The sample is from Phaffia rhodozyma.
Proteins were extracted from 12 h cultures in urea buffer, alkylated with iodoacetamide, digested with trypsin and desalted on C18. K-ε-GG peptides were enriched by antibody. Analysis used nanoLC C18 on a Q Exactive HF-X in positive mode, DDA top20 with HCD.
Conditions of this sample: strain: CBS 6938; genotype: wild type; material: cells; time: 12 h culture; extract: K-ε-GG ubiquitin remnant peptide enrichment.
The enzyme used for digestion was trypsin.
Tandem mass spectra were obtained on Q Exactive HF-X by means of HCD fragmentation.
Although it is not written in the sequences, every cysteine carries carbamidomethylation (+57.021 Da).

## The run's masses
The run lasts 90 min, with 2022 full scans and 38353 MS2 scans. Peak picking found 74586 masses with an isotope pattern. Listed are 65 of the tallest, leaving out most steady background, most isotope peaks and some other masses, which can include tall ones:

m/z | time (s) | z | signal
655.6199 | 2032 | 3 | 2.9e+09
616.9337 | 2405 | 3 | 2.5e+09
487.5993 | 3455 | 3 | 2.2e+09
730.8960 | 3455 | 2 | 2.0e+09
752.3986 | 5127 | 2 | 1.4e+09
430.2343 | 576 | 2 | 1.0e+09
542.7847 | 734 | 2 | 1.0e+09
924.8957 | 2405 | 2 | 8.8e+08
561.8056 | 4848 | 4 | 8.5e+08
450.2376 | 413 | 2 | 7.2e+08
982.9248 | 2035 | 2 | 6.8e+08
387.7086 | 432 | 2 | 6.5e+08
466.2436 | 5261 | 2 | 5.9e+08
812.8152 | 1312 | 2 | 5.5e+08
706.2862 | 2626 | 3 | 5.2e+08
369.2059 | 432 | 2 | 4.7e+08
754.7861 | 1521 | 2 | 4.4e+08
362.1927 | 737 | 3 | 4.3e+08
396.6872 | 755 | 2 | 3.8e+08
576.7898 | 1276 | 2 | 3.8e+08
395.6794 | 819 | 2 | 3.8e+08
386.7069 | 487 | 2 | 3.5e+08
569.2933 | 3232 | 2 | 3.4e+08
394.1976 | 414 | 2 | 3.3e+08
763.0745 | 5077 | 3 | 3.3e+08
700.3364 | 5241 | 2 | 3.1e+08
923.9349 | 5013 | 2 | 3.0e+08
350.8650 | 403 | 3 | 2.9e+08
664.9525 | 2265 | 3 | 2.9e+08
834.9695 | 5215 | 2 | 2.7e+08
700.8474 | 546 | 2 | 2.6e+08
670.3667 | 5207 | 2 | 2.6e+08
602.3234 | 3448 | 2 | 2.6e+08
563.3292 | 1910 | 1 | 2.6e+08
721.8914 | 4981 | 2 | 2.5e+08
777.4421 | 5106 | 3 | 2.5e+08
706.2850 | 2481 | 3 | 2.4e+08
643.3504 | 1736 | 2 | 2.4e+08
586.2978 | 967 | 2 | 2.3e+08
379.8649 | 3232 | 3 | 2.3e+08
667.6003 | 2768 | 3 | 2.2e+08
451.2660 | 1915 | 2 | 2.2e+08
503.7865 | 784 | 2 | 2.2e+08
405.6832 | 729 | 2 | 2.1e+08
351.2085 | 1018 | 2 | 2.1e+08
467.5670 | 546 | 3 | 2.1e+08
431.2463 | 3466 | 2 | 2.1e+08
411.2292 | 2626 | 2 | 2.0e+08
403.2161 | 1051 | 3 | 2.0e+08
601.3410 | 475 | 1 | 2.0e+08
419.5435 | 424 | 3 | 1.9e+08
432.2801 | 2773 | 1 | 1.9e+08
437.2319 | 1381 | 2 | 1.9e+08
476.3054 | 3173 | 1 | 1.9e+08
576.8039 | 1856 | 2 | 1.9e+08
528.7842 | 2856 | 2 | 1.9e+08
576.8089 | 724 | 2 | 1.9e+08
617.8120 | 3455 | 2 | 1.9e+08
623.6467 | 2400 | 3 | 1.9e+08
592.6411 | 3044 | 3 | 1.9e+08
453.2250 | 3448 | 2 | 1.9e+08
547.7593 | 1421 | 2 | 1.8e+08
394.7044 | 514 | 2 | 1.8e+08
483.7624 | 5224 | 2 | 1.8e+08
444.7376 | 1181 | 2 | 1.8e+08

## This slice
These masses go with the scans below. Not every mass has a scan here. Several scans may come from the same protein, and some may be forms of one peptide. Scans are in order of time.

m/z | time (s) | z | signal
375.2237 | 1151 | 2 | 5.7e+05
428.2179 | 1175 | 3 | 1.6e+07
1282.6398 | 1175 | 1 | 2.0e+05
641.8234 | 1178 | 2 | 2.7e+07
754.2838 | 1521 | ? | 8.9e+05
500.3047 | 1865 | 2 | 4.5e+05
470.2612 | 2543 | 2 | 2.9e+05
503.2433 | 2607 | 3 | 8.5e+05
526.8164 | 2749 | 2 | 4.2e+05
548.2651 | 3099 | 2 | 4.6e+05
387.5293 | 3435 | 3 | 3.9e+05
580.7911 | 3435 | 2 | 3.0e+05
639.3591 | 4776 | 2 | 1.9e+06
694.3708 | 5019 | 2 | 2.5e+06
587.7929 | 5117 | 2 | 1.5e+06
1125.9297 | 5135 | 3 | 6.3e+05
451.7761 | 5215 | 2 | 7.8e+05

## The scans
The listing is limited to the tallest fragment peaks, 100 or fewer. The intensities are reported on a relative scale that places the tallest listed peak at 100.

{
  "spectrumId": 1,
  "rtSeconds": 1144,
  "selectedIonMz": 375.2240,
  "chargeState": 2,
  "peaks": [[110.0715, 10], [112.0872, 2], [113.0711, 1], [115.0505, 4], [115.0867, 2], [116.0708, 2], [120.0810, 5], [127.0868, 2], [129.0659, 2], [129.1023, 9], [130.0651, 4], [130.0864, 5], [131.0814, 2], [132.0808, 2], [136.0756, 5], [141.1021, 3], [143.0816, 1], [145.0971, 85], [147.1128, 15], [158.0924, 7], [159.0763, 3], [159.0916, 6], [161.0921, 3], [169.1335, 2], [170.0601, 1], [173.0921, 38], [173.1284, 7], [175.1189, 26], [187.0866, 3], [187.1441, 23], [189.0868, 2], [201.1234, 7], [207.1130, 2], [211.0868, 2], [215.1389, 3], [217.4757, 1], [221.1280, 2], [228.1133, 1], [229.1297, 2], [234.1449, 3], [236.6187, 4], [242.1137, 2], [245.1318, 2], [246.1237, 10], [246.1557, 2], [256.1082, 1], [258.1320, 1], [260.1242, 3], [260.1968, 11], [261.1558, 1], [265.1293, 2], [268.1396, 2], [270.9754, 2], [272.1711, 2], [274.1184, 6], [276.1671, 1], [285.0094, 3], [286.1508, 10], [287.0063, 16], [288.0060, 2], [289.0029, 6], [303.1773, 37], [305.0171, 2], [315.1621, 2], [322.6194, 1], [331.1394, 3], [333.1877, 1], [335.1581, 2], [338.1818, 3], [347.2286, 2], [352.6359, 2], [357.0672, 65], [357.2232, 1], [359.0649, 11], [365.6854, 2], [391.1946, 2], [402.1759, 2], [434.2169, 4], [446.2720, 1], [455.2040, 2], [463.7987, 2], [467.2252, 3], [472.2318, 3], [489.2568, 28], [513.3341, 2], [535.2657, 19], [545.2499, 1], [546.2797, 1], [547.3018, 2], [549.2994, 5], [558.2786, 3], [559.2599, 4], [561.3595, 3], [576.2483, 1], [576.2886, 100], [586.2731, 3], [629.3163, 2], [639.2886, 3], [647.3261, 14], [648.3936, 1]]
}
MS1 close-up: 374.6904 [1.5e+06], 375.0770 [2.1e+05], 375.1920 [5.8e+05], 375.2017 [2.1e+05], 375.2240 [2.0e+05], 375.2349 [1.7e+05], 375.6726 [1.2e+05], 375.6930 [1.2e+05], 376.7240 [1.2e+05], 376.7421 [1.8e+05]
Peptide candidates:
  TSLTSIK	45%
Source protein: Uncharacterized protein (A0A0F7SNS3, Phaffia rhodozyma), if the peptide is right
Explained peaks: 147.11 y1; 260.20 y2; 129.10 y1-18; 130.09 y1-17; 561.36 y5; 161.09 a2; 347.23 y3; 189.09 b2; 648.39 y6

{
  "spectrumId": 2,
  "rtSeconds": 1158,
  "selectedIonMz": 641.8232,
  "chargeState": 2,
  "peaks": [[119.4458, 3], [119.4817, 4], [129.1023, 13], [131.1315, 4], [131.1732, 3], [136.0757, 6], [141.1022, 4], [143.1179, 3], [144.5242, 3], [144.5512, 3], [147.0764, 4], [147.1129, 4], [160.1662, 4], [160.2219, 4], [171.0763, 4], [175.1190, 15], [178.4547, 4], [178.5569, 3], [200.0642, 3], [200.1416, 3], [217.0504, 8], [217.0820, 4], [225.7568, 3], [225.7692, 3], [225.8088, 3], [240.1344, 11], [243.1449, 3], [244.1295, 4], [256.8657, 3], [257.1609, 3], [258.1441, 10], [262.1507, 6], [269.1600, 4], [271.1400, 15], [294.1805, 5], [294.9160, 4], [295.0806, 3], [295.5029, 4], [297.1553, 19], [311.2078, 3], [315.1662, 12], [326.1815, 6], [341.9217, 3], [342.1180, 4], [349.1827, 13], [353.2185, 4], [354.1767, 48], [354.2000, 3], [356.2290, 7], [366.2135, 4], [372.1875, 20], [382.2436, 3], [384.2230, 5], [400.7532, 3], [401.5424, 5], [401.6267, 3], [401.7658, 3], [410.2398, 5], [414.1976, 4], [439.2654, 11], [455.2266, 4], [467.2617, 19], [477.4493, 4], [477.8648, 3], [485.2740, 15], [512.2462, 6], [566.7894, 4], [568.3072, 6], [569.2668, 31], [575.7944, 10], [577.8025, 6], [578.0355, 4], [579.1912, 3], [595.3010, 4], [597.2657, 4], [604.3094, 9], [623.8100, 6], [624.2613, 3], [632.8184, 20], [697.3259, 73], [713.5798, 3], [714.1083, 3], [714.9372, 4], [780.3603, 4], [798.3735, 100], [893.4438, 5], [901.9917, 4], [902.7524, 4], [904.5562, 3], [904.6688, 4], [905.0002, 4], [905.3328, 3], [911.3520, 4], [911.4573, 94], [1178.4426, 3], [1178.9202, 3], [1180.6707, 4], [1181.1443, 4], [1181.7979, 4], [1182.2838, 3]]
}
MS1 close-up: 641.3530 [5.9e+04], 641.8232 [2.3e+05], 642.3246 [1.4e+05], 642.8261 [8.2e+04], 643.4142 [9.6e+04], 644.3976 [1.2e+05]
Peptide candidates:
  EK[GG]LTGAGYSSR	99%
Source protein: Glycosyltransferase family 2 protein (A0A0F7SKN0, Phaffia rhodozyma)
Explained peaks: 798.37 y8; 911.46 y9; 697.33 y7; 354.18 b2-18; 569.27 y5; 372.19 b2; 632.82 prec-18^2+; 467.26 b3-18; 485.27 b3; 175.12 y1; 349.18 y3; 356.23 internal K[GG]L; 136.08 imm. Y; 568.31 b4-18; 262.15 y2; 512.25 y4; 893.44 y9-18; 780.36 y8-18

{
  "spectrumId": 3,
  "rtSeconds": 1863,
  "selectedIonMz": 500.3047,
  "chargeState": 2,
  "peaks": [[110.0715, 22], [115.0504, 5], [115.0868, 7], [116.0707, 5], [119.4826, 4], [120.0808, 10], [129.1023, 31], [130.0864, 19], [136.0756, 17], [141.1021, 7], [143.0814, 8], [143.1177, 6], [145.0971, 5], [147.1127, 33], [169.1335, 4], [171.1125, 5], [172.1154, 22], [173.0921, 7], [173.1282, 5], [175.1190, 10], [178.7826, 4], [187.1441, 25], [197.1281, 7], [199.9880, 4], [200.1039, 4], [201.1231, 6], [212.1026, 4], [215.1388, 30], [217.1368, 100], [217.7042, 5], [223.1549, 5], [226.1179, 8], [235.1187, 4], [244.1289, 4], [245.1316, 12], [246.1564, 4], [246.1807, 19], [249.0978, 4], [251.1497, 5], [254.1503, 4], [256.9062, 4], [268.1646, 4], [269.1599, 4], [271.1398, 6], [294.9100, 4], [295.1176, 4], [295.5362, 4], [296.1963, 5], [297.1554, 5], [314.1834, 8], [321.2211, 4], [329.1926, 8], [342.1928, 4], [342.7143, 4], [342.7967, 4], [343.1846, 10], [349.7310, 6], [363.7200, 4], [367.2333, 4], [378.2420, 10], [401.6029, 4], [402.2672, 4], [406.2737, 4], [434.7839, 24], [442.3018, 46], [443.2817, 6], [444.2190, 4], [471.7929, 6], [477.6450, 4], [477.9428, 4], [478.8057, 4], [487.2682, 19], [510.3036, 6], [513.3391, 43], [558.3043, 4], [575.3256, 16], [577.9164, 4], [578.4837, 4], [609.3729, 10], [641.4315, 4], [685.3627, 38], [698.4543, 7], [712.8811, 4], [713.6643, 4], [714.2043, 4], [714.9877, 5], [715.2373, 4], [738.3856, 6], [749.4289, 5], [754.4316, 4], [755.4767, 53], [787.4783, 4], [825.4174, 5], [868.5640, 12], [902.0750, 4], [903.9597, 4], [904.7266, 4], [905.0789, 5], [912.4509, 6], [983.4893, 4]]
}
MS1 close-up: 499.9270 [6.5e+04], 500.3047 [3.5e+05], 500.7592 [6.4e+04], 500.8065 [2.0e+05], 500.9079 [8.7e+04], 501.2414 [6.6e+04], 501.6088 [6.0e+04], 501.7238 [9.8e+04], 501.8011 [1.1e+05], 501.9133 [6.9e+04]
Peptide candidates: unknown

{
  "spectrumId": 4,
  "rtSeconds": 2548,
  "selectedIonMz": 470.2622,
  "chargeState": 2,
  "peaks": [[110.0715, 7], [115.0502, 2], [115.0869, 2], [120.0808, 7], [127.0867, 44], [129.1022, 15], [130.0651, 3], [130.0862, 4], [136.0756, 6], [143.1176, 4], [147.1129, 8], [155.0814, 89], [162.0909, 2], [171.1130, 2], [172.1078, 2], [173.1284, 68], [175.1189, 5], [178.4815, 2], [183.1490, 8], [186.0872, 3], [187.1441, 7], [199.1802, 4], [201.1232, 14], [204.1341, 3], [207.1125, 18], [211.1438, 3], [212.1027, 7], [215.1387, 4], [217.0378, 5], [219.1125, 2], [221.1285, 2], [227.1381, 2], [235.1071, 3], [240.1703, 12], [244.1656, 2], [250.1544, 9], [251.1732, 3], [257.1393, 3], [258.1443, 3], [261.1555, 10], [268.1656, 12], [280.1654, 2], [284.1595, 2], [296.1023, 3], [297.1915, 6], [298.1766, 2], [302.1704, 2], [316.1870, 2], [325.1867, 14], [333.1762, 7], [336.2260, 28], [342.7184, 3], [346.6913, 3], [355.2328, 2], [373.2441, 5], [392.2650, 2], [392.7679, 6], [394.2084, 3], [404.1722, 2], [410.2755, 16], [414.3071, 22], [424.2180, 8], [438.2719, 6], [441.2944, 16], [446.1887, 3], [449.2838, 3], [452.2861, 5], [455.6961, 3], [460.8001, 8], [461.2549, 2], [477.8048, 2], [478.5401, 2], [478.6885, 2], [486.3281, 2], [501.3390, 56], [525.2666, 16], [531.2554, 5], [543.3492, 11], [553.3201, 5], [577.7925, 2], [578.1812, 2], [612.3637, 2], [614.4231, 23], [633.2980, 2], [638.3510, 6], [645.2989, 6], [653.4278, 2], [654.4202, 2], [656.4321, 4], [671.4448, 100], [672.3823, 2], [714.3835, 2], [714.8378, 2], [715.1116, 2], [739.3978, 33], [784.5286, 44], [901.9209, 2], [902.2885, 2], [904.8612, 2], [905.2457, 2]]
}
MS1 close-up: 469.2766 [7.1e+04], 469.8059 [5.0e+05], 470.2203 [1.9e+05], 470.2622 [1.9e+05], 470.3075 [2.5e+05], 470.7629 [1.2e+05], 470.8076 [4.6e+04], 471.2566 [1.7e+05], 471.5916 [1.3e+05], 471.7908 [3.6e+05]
Peptide candidates:
  SITITYGGK	99%
Source protein: RNA polymerase II, large subunit (A0A0F7SEU8, Phaffia rhodozyma)
Explained peaks: 173.13 a2; 739.40 y7; 525.27 y5; 129.10 y1-18; 201.12 b2; 261.16 y3; 424.22 y4; 147.11 y1; 136.08 imm. Y; 638.35 y6; 130.09 y1-17; 204.13 y2; 461.25 prec-18^2+; 284.16 b3-18; 302.17 b3

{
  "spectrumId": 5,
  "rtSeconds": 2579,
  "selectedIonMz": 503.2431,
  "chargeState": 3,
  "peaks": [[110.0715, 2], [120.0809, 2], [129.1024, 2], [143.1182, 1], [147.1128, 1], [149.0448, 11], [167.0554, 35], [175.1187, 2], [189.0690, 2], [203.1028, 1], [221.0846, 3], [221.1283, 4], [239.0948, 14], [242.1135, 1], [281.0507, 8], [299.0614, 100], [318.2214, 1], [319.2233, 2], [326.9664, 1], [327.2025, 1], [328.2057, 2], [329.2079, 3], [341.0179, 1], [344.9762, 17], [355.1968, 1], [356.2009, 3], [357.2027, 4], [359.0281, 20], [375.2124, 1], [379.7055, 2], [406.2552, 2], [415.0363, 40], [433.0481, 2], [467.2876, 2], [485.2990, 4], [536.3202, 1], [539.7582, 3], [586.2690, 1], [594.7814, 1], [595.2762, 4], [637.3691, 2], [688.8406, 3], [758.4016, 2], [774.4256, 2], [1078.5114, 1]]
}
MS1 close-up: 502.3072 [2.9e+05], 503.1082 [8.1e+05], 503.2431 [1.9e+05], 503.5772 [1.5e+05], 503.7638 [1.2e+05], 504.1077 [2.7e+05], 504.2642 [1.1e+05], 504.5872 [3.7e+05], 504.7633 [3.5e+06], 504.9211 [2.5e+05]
Peptide candidates:
  MGLQSGCHTYVVR	90%
Source protein: ATP-dependent 6-phosphofructokinase (A0A0F7SET5, Phaffia rhodozyma)
Explained peaks: 595.28 y10-17^2+; 539.76 y9^2+; 688.84 y12^2+; 110.07 imm. H; 175.12 y1; 774.43 y6; 189.07 b2; 637.37 y5; 1078.51 y9; 594.78 y10-18^2+; 536.32 y4

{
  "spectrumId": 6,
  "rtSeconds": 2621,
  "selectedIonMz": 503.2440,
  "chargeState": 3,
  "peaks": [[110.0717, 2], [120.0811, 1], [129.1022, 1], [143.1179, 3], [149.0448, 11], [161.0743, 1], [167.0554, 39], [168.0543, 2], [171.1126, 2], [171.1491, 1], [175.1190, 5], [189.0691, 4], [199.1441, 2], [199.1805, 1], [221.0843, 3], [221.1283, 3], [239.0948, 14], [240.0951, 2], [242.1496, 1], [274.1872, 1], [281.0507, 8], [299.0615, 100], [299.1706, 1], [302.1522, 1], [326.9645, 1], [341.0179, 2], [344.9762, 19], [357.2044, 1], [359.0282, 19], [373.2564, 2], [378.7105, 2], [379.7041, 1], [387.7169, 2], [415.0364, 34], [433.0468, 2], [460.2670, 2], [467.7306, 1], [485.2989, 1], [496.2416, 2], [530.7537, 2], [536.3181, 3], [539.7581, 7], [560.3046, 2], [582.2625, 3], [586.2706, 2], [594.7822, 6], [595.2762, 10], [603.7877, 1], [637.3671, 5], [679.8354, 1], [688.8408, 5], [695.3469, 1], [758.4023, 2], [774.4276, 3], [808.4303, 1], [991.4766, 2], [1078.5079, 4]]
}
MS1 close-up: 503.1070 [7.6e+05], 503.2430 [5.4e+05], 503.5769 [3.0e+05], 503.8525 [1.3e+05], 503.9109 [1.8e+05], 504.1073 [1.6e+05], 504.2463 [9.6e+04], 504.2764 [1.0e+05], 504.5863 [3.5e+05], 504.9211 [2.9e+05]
Same precursor as scan 5. The peaks in common include that scan's b2, y1, y4, y5, y6, y9, y9^2+ and y12^2+.
Peptide candidates:
  MGLQSGCHTYVVR	99%
Source protein: ATP-dependent 6-phosphofructokinase (A0A0F7SET5, Phaffia rhodozyma)
Explained peaks: 595.28 y10-17^2+; 539.76 y9^2+; 594.78 y10-18^2+; 688.84 y12^2+; 637.37 y5; 175.12 y1; 189.07 b2; 1078.51 y9; 536.32 y4; 774.43 y6; 991.48 y8; 387.72 y6^2+; 496.24 y8^2+; 530.75 y9-18^2+; 110.07 imm. H; 378.71 y6-18^2+; 373.26 y3; 274.19 y2; 603.79 y10^2+; 302.15 b3; 161.07 a2; 679.84 y12-18^2+; 467.73 y7^2+

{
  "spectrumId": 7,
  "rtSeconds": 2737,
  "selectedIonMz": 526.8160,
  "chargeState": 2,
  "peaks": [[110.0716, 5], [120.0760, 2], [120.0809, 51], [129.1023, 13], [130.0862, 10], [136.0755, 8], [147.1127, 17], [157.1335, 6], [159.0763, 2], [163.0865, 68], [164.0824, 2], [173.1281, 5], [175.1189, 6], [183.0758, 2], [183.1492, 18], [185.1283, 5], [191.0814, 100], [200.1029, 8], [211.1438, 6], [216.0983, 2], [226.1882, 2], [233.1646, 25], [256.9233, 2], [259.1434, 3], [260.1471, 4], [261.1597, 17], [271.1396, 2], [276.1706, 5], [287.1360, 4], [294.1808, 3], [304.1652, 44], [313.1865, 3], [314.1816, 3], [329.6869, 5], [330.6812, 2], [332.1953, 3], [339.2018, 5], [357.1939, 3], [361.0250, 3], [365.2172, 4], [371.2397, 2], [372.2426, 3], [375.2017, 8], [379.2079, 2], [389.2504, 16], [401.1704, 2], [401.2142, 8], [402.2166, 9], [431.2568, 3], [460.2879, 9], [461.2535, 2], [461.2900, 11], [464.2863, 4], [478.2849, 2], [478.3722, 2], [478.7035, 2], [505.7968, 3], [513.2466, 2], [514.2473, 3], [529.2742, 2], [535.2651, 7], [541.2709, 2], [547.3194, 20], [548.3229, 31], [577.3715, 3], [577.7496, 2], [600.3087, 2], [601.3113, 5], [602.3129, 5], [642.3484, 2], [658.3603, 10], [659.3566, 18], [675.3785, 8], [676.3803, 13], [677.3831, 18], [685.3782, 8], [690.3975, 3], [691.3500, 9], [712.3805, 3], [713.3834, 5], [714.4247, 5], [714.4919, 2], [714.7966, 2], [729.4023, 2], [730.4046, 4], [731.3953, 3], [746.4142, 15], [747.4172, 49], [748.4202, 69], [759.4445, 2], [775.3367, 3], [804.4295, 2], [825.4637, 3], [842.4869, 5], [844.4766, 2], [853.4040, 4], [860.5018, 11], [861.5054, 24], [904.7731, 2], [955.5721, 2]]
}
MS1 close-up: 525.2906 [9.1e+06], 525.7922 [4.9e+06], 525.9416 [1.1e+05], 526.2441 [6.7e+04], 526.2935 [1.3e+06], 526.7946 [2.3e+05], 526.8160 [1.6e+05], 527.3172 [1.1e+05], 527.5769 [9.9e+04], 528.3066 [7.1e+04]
Peptide candidates:
  PIQHIVAFK	99%
Source protein: Stress responsive alpha-beta barrel (A0A0F7SWH8, Phaffia rhodozyma)
Explained peaks: 120.08 imm. F; 183.15 a2; 147.11 y1; 129.10 y1-18; 130.09 y1-17; 211.14 b2; 110.07 imm. H; 714.42 y6; 339.20 b3; 842.49 y7; 276.17 y2-18; 464.29 y4; 365.22 y3; 825.46 y7-17; 577.37 y5; 294.18 y2; 759.44 b7; 955.57 y8; 478.28 y8^2+

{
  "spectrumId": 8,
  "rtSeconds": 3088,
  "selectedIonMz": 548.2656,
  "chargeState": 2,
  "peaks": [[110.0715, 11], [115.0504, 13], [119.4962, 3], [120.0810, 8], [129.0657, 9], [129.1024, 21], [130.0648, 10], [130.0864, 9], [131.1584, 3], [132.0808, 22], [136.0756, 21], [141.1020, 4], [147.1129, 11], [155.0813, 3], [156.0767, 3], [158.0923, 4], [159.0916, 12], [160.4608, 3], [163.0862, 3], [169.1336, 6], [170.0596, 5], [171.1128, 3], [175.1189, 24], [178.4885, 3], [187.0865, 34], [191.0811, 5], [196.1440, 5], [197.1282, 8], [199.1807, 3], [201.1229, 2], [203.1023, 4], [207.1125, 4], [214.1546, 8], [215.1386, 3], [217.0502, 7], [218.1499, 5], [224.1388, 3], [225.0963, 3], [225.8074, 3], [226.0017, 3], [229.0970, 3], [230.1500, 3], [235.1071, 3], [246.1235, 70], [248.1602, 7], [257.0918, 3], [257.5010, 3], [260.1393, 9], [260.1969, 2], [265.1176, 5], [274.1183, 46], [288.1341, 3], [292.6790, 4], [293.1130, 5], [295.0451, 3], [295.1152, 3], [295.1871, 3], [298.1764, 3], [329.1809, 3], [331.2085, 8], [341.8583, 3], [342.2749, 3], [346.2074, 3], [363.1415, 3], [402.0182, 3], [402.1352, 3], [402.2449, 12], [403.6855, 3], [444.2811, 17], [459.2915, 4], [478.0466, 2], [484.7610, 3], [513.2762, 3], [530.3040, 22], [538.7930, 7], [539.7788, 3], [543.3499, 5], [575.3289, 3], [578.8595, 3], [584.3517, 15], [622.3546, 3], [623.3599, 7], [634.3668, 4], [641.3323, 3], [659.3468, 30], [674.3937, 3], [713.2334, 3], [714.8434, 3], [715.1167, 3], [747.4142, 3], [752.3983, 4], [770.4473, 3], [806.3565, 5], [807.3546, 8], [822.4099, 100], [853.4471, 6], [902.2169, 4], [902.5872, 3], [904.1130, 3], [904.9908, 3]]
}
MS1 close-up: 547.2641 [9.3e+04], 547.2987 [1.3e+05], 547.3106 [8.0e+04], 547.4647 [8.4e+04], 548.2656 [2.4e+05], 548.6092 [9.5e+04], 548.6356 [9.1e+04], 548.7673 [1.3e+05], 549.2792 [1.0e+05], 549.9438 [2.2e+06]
Peptide candidates:
  SWYEQAGVR	98%
Source protein: Thiamine pyrophosphokinase (A0A0F7SSU8, Phaffia rhodozyma)
Explained peaks: 822.41 y7; 246.12 a2; 274.12 b2; 659.35 y6; 175.12 y1; 530.30 y5; 136.08 imm. Y; 159.09 imm. W; 402.24 y4; 129.07 internal AG; 331.21 y3; 293.11 internal YE; 265.12 internal YE-28; 158.09 y1-17; 641.33 y6-18; 513.28 y5-17

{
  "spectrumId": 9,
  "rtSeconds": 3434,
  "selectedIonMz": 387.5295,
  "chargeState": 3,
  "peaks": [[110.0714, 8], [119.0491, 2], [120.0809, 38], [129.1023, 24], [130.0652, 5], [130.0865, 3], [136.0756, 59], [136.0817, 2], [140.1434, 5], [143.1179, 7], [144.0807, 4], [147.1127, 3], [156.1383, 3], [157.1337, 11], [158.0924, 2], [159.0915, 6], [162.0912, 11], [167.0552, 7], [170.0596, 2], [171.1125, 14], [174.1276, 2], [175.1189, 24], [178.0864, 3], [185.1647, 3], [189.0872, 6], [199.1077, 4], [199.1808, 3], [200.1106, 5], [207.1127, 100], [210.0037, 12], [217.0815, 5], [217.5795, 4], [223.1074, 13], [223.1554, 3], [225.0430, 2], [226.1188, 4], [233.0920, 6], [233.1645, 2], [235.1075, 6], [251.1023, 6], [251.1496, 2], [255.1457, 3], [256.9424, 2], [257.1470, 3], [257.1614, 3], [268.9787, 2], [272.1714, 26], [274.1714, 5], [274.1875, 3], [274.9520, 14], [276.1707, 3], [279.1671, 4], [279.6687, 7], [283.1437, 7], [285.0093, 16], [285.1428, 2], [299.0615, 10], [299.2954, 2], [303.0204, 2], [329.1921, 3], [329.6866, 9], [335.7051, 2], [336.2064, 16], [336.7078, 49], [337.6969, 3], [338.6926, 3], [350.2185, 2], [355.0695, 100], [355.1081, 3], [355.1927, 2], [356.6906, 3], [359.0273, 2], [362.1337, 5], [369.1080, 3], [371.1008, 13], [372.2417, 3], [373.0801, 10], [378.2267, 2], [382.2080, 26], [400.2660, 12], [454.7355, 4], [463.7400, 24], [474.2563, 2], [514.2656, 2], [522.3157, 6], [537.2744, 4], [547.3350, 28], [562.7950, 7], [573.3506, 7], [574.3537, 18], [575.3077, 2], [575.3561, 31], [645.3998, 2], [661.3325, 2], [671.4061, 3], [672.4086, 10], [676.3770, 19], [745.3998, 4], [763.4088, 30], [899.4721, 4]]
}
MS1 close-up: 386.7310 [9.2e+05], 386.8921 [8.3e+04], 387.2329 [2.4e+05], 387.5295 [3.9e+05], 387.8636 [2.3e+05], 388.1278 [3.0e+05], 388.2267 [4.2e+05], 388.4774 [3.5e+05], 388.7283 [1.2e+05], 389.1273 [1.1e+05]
Peptide candidates:
  SFYSEFKPR	99%
Source protein: Translocon-associated complex TRAP, alpha subunit (A0A0F7SPK9, Phaffia rhodozyma)
Explained peaks: 207.11 a2; 136.08 imm. Y; 120.08 imm. F; 763.41 y6; 547.34 y4; 272.17 y2; 382.21 y6^2+; 463.74 y7^2+; 175.12 y1; 676.38 y5; 223.11 internal YS-28; 400.27 y3; 329.69 y5-18^2+; 235.11 b2; 251.10 internal YS; 233.09 internal YS-18; 189.09 internal SE-28; 274.17 y4^2+; 217.08 internal SE; 537.27 y8^2+; 745.40 y6-18; 454.74 y7-18^2+; 276.17 internal FK; 338.69 y5^2+; 255.15 y2-17; 158.09 y1-17

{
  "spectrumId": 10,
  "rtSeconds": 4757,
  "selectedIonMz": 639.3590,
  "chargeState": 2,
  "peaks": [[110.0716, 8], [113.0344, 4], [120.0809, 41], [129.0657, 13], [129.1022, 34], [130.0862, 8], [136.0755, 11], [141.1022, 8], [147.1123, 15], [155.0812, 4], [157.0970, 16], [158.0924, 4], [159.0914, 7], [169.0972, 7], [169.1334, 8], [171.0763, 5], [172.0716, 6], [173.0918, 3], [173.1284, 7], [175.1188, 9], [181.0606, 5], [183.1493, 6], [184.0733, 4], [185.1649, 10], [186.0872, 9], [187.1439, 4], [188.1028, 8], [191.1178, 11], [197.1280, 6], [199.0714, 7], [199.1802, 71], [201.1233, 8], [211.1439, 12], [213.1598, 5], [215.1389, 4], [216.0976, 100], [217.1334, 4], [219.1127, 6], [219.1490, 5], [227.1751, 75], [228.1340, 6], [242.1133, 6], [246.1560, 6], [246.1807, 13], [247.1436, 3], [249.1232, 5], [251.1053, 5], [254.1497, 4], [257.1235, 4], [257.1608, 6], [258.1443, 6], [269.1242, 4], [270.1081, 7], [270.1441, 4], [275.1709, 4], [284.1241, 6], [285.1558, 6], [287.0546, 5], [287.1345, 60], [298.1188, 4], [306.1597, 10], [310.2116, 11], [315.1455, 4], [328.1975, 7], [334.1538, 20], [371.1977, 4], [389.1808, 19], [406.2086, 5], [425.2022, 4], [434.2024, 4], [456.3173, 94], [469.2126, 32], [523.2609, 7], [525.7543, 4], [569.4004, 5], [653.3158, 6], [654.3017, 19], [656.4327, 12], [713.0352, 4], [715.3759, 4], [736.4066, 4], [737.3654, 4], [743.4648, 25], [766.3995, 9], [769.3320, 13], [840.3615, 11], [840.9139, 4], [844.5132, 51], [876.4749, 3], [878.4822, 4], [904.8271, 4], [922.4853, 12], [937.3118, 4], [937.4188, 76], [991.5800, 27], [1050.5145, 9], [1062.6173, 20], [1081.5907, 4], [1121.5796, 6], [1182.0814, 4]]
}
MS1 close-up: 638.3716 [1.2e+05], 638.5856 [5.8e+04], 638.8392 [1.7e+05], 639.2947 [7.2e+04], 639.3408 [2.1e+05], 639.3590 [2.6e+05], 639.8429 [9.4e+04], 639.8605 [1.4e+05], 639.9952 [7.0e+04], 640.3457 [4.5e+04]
Peptide candidates:
  TNAFTSSIPLVK	99%
Source protein: Elongation factor-2 kinase (A0A0F7SSJ3, Phaffia rhodozyma)
Explained peaks: 216.10 b2; 456.32 y4; 287.13 b3; 844.51 y8; 120.08 imm. F; 129.10 y1-18; 991.58 y9; 743.46 y7; 1062.62 y10; 147.11 y1; 246.18 y2; 656.43 y6; 310.21 internal PLV; 130.09 y1-17; 188.10 a2; 270.11 b3-17; 199.07 b2-17; 569.40 y5; 406.21 a4; 269.12 b3-18; 434.20 b4

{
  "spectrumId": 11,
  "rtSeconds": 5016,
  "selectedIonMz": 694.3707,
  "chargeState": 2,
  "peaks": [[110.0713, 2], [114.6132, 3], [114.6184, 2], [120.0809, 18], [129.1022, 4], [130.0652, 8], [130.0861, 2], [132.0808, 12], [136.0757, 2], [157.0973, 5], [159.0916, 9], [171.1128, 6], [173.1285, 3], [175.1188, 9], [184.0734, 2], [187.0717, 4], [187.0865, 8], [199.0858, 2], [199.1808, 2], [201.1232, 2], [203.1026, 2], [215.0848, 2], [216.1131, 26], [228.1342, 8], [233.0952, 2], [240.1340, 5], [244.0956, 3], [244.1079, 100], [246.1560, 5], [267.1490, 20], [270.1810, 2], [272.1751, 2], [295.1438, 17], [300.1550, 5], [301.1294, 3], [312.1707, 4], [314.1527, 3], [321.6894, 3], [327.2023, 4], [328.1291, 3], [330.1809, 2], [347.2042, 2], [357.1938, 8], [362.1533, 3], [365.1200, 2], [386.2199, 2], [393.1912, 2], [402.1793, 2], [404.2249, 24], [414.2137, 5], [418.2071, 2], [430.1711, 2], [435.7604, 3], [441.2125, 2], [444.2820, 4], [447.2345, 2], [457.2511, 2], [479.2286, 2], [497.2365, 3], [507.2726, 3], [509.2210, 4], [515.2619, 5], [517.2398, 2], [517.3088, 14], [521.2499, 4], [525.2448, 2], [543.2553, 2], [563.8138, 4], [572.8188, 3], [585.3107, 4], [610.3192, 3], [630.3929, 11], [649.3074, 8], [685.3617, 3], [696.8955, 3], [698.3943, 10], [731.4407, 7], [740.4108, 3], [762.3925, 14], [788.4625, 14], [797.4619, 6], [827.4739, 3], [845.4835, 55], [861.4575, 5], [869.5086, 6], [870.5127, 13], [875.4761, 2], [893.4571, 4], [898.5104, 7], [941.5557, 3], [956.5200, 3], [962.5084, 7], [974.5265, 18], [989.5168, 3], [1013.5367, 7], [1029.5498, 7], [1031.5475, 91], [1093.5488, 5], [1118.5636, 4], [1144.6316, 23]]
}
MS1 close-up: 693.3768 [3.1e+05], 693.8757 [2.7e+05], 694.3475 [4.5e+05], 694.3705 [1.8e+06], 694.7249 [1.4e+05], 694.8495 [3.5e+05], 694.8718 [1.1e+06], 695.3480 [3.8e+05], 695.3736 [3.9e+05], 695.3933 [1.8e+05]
Peptide candidates:
  GWLGEGGTLIGTAR	99%
Source protein: ATP-dependent 6-phosphofructokinase (A0A0F7SET5, Phaffia rhodozyma)
Explained peaks: 244.11 b2; 1031.55 y11; 845.48 y9; 216.11 a2; 404.22 y4; 1144.63 y12; 974.53 y10; 517.31 y5; 788.46 y8; 630.39 y6; 159.09 imm. W; 175.12 y1; 357.19 b3; 731.44 y7; 1013.54 y11-18; 171.11 internal LG; 246.16 y2; 414.21 b4; 300.16 internal LGE; 515.26 a5; 563.81 y12-18^2+; 187.07 internal GE; 572.82 y12^2+; 685.36 prec-18^2+; 507.27 y11-18^2+; 956.52 y10-18; 827.47 y9-18; 347.20 y3; 543.26 b5; 386.22 a4; 330.18 y3-17; 525.24 b5-18

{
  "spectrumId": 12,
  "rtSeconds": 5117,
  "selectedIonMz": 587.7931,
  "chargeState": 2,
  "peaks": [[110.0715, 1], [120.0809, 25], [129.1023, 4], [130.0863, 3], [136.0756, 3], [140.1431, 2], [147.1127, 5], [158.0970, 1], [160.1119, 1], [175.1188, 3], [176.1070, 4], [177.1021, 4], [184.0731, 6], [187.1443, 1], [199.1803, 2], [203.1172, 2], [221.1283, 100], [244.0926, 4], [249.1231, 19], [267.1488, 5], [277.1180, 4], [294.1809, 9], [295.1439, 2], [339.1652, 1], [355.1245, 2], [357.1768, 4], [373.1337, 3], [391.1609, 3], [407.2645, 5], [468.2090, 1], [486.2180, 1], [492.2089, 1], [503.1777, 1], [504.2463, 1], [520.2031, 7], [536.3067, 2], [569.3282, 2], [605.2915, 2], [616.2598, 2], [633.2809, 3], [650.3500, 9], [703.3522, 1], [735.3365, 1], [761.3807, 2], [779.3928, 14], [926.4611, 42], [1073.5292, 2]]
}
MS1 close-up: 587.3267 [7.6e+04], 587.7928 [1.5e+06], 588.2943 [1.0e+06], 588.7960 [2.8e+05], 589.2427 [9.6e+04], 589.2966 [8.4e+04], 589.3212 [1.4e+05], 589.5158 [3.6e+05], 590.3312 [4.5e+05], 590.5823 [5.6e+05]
Peptide candidates:
  TFFENELFK	99%
Source protein: Chromatin remodeling complex RSC, subunit RSC1/Polybromo and related proteins (A0A0F7SRF8, Phaffia rhodozyma)
Explained peaks: 221.13 a2; 926.46 y7; 120.08 imm. F; 249.12 b2; 779.39 y6; 650.35 y5; 294.18 y2; 520.20 internal FENE; 407.26 y3; 147.11 y1; 267.15 internal FF-28; 357.18 internal NEL; 244.09 internal EN; 129.10 y1-18; 277.12 internal FE; 391.16 internal FEN; 373.13 internal ENE; 130.09 y1-17; 536.31 y4; 761.38 y6-18; 1073.53 y8; 295.14 internal FF; 355.12 internal ENE-18; 486.22 internal ENEL; 504.25 internal NELF; 339.17 internal NEL-18

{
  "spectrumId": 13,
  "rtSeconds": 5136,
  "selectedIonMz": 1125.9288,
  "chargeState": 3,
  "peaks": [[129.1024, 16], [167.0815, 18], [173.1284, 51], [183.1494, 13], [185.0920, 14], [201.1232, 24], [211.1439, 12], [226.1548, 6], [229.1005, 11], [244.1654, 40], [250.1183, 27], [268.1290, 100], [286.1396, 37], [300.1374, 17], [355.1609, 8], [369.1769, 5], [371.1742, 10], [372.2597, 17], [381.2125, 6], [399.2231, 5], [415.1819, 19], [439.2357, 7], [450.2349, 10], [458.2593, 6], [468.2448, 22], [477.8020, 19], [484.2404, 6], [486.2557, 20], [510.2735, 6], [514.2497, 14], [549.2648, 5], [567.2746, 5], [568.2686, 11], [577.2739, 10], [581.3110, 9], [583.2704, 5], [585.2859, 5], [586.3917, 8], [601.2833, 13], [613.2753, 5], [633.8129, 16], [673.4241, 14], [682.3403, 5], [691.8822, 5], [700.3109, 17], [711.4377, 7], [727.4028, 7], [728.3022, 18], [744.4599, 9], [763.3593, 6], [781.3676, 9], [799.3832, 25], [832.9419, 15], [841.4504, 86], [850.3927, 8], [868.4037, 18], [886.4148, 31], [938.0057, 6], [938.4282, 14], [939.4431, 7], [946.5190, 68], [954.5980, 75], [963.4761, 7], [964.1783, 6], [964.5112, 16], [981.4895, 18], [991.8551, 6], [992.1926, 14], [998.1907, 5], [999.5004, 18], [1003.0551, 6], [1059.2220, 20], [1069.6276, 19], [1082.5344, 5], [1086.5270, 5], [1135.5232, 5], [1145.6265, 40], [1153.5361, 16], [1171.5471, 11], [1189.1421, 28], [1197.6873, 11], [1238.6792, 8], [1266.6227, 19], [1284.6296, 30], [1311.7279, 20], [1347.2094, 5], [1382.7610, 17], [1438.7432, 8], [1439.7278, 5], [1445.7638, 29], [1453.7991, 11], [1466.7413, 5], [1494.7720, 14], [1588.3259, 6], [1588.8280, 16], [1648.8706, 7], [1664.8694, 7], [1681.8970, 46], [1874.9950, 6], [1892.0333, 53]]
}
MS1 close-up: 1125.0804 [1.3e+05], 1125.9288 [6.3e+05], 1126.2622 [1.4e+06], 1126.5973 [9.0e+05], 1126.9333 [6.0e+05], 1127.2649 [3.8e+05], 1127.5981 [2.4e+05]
Peptide candidates:
  TVPSTPTTDVSPSTIPLPMAANQDPLASTLKPK	95%
Source protein: ATP-dependent 6-phosphofructokinase (A0A0F7SET5, Phaffia rhodozyma)
Explained peaks: 268.13 internal PST-18; 841.45 y16^2+; 954.60 y9; 946.52 y18^2+; 1892.03 y18; 173.13 a2; 1681.90 y16; 244.17 y2; 1145.63 y22^2+; 286.14 internal PST; 1445.76 y28^2+; 1189.14 y23^2+; 201.12 b2; 468.24 b5-18; 1311.73 y12; 1059.22 y31^3+; 486.26 b5; 477.80 y9^2+; 415.18 internal PTTD; 1069.63 y10; 167.08 internal PS-18; 981.49 b10-18; 999.50 b10; 300.14 internal PMA; 1382.76 y13; 372.26 y3; 1588.83 y31^2+ isotope; 129.10 y1-18; 832.94 y16-17^2+; 514.25 internal PTTDV; 185.09 internal PS; 673.42 y6; 183.15 internal IP-28; 601.28 internal PTTDVS; 211.14 internal IP; 229.10 internal PM; 1453.80 y14; 1197.69 y11; 371.17 internal PMAA; 581.31 internal PLPMAA; 744.46 y7; 586.39 y5; 1238.68 y24^2+; 1664.87 y16-17; 727.40 y14^2+; 439.24 internal PLPM; 938.01 y18-17^2+; 1588.33 y31^2+; 226.15 y2-18; 1003.06 y19^2+; 458.26 a5; 510.27 internal PLPMA; 1875.00 y18-17; 484.24 internal PSTPT; 691.88 y13^2+; 399.22 internal PSTI; 613.28 internal PMAANQ; 1466.74 b15-18; 1086.53 b11; 585.29 internal PSTPTT

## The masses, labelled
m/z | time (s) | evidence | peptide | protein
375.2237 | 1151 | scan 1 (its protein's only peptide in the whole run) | TSLTSIK (only a guess) | Uncharacterized protein (A0A0F7SNS3), if the peptide is right (rests on one peptide)
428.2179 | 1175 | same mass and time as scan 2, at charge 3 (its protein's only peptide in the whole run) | EK[GG]LTGAGYSSR | Glycosyltransferase family 2 protein (A0A0F7SKN0) (rests on one peptide)
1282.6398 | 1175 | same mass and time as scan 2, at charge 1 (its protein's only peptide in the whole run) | EK[GG]LTGAGYSSR | Glycosyltransferase family 2 protein (A0A0F7SKN0) (rests on one peptide)
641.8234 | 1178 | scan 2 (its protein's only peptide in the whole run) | EK[GG]LTGAGYSSR | Glycosyltransferase family 2 protein (A0A0F7SKN0) (rests on one peptide)
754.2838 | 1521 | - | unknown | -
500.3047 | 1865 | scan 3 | unknown | -
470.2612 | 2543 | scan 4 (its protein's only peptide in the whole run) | SITITYGGK | RNA polymerase II, large subunit (A0A0F7SEU8) (rests on one peptide)
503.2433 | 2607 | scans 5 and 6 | MGLQSGCHTYVVR | ATP-dependent 6-phosphofructokinase (A0A0F7SET5)
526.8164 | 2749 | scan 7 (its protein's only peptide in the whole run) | PIQHIVAFK | Stress responsive alpha-beta barrel (A0A0F7SWH8) (rests on one peptide)
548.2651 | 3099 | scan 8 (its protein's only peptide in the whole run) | SWYEQAGVR | Thiamine pyrophosphokinase (A0A0F7SSU8) (rests on one peptide)
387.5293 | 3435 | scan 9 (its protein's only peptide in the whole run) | SFYSEFKPR | Translocon-associated complex TRAP, alpha subunit (A0A0F7SPK9) (rests on one peptide)
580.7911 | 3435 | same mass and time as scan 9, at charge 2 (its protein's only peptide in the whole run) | SFYSEFKPR | Translocon-associated complex TRAP, alpha subunit (A0A0F7SPK9) (rests on one peptide)
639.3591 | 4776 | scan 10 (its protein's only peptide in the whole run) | TNAFTSSIPLVK | Elongation factor-2 kinase (A0A0F7SSJ3) (rests on one peptide)
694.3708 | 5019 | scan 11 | GWLGEGGTLIGTAR | ATP-dependent 6-phosphofructokinase (A0A0F7SET5)
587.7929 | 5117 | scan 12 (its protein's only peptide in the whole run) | TFFENELFK | Chromatin remodeling complex RSC, subunit RSC1/Polybromo and related proteins (A0A0F7SRF8) (rests on one peptide)
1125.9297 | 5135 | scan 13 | TVPSTPTTDVSPSTIPLPMAANQDPLASTLKPK | ATP-dependent 6-phosphofructokinase (A0A0F7SET5)
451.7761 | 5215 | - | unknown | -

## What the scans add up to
- Scans 5, 6, 11 and 13: 3 peptides of ATP-dependent 6-phosphofructokinase (A0A0F7SET5, Phaffia rhodozyma). These scans cover residues 43-55, 71-103 and 156-169 of its 868 residues.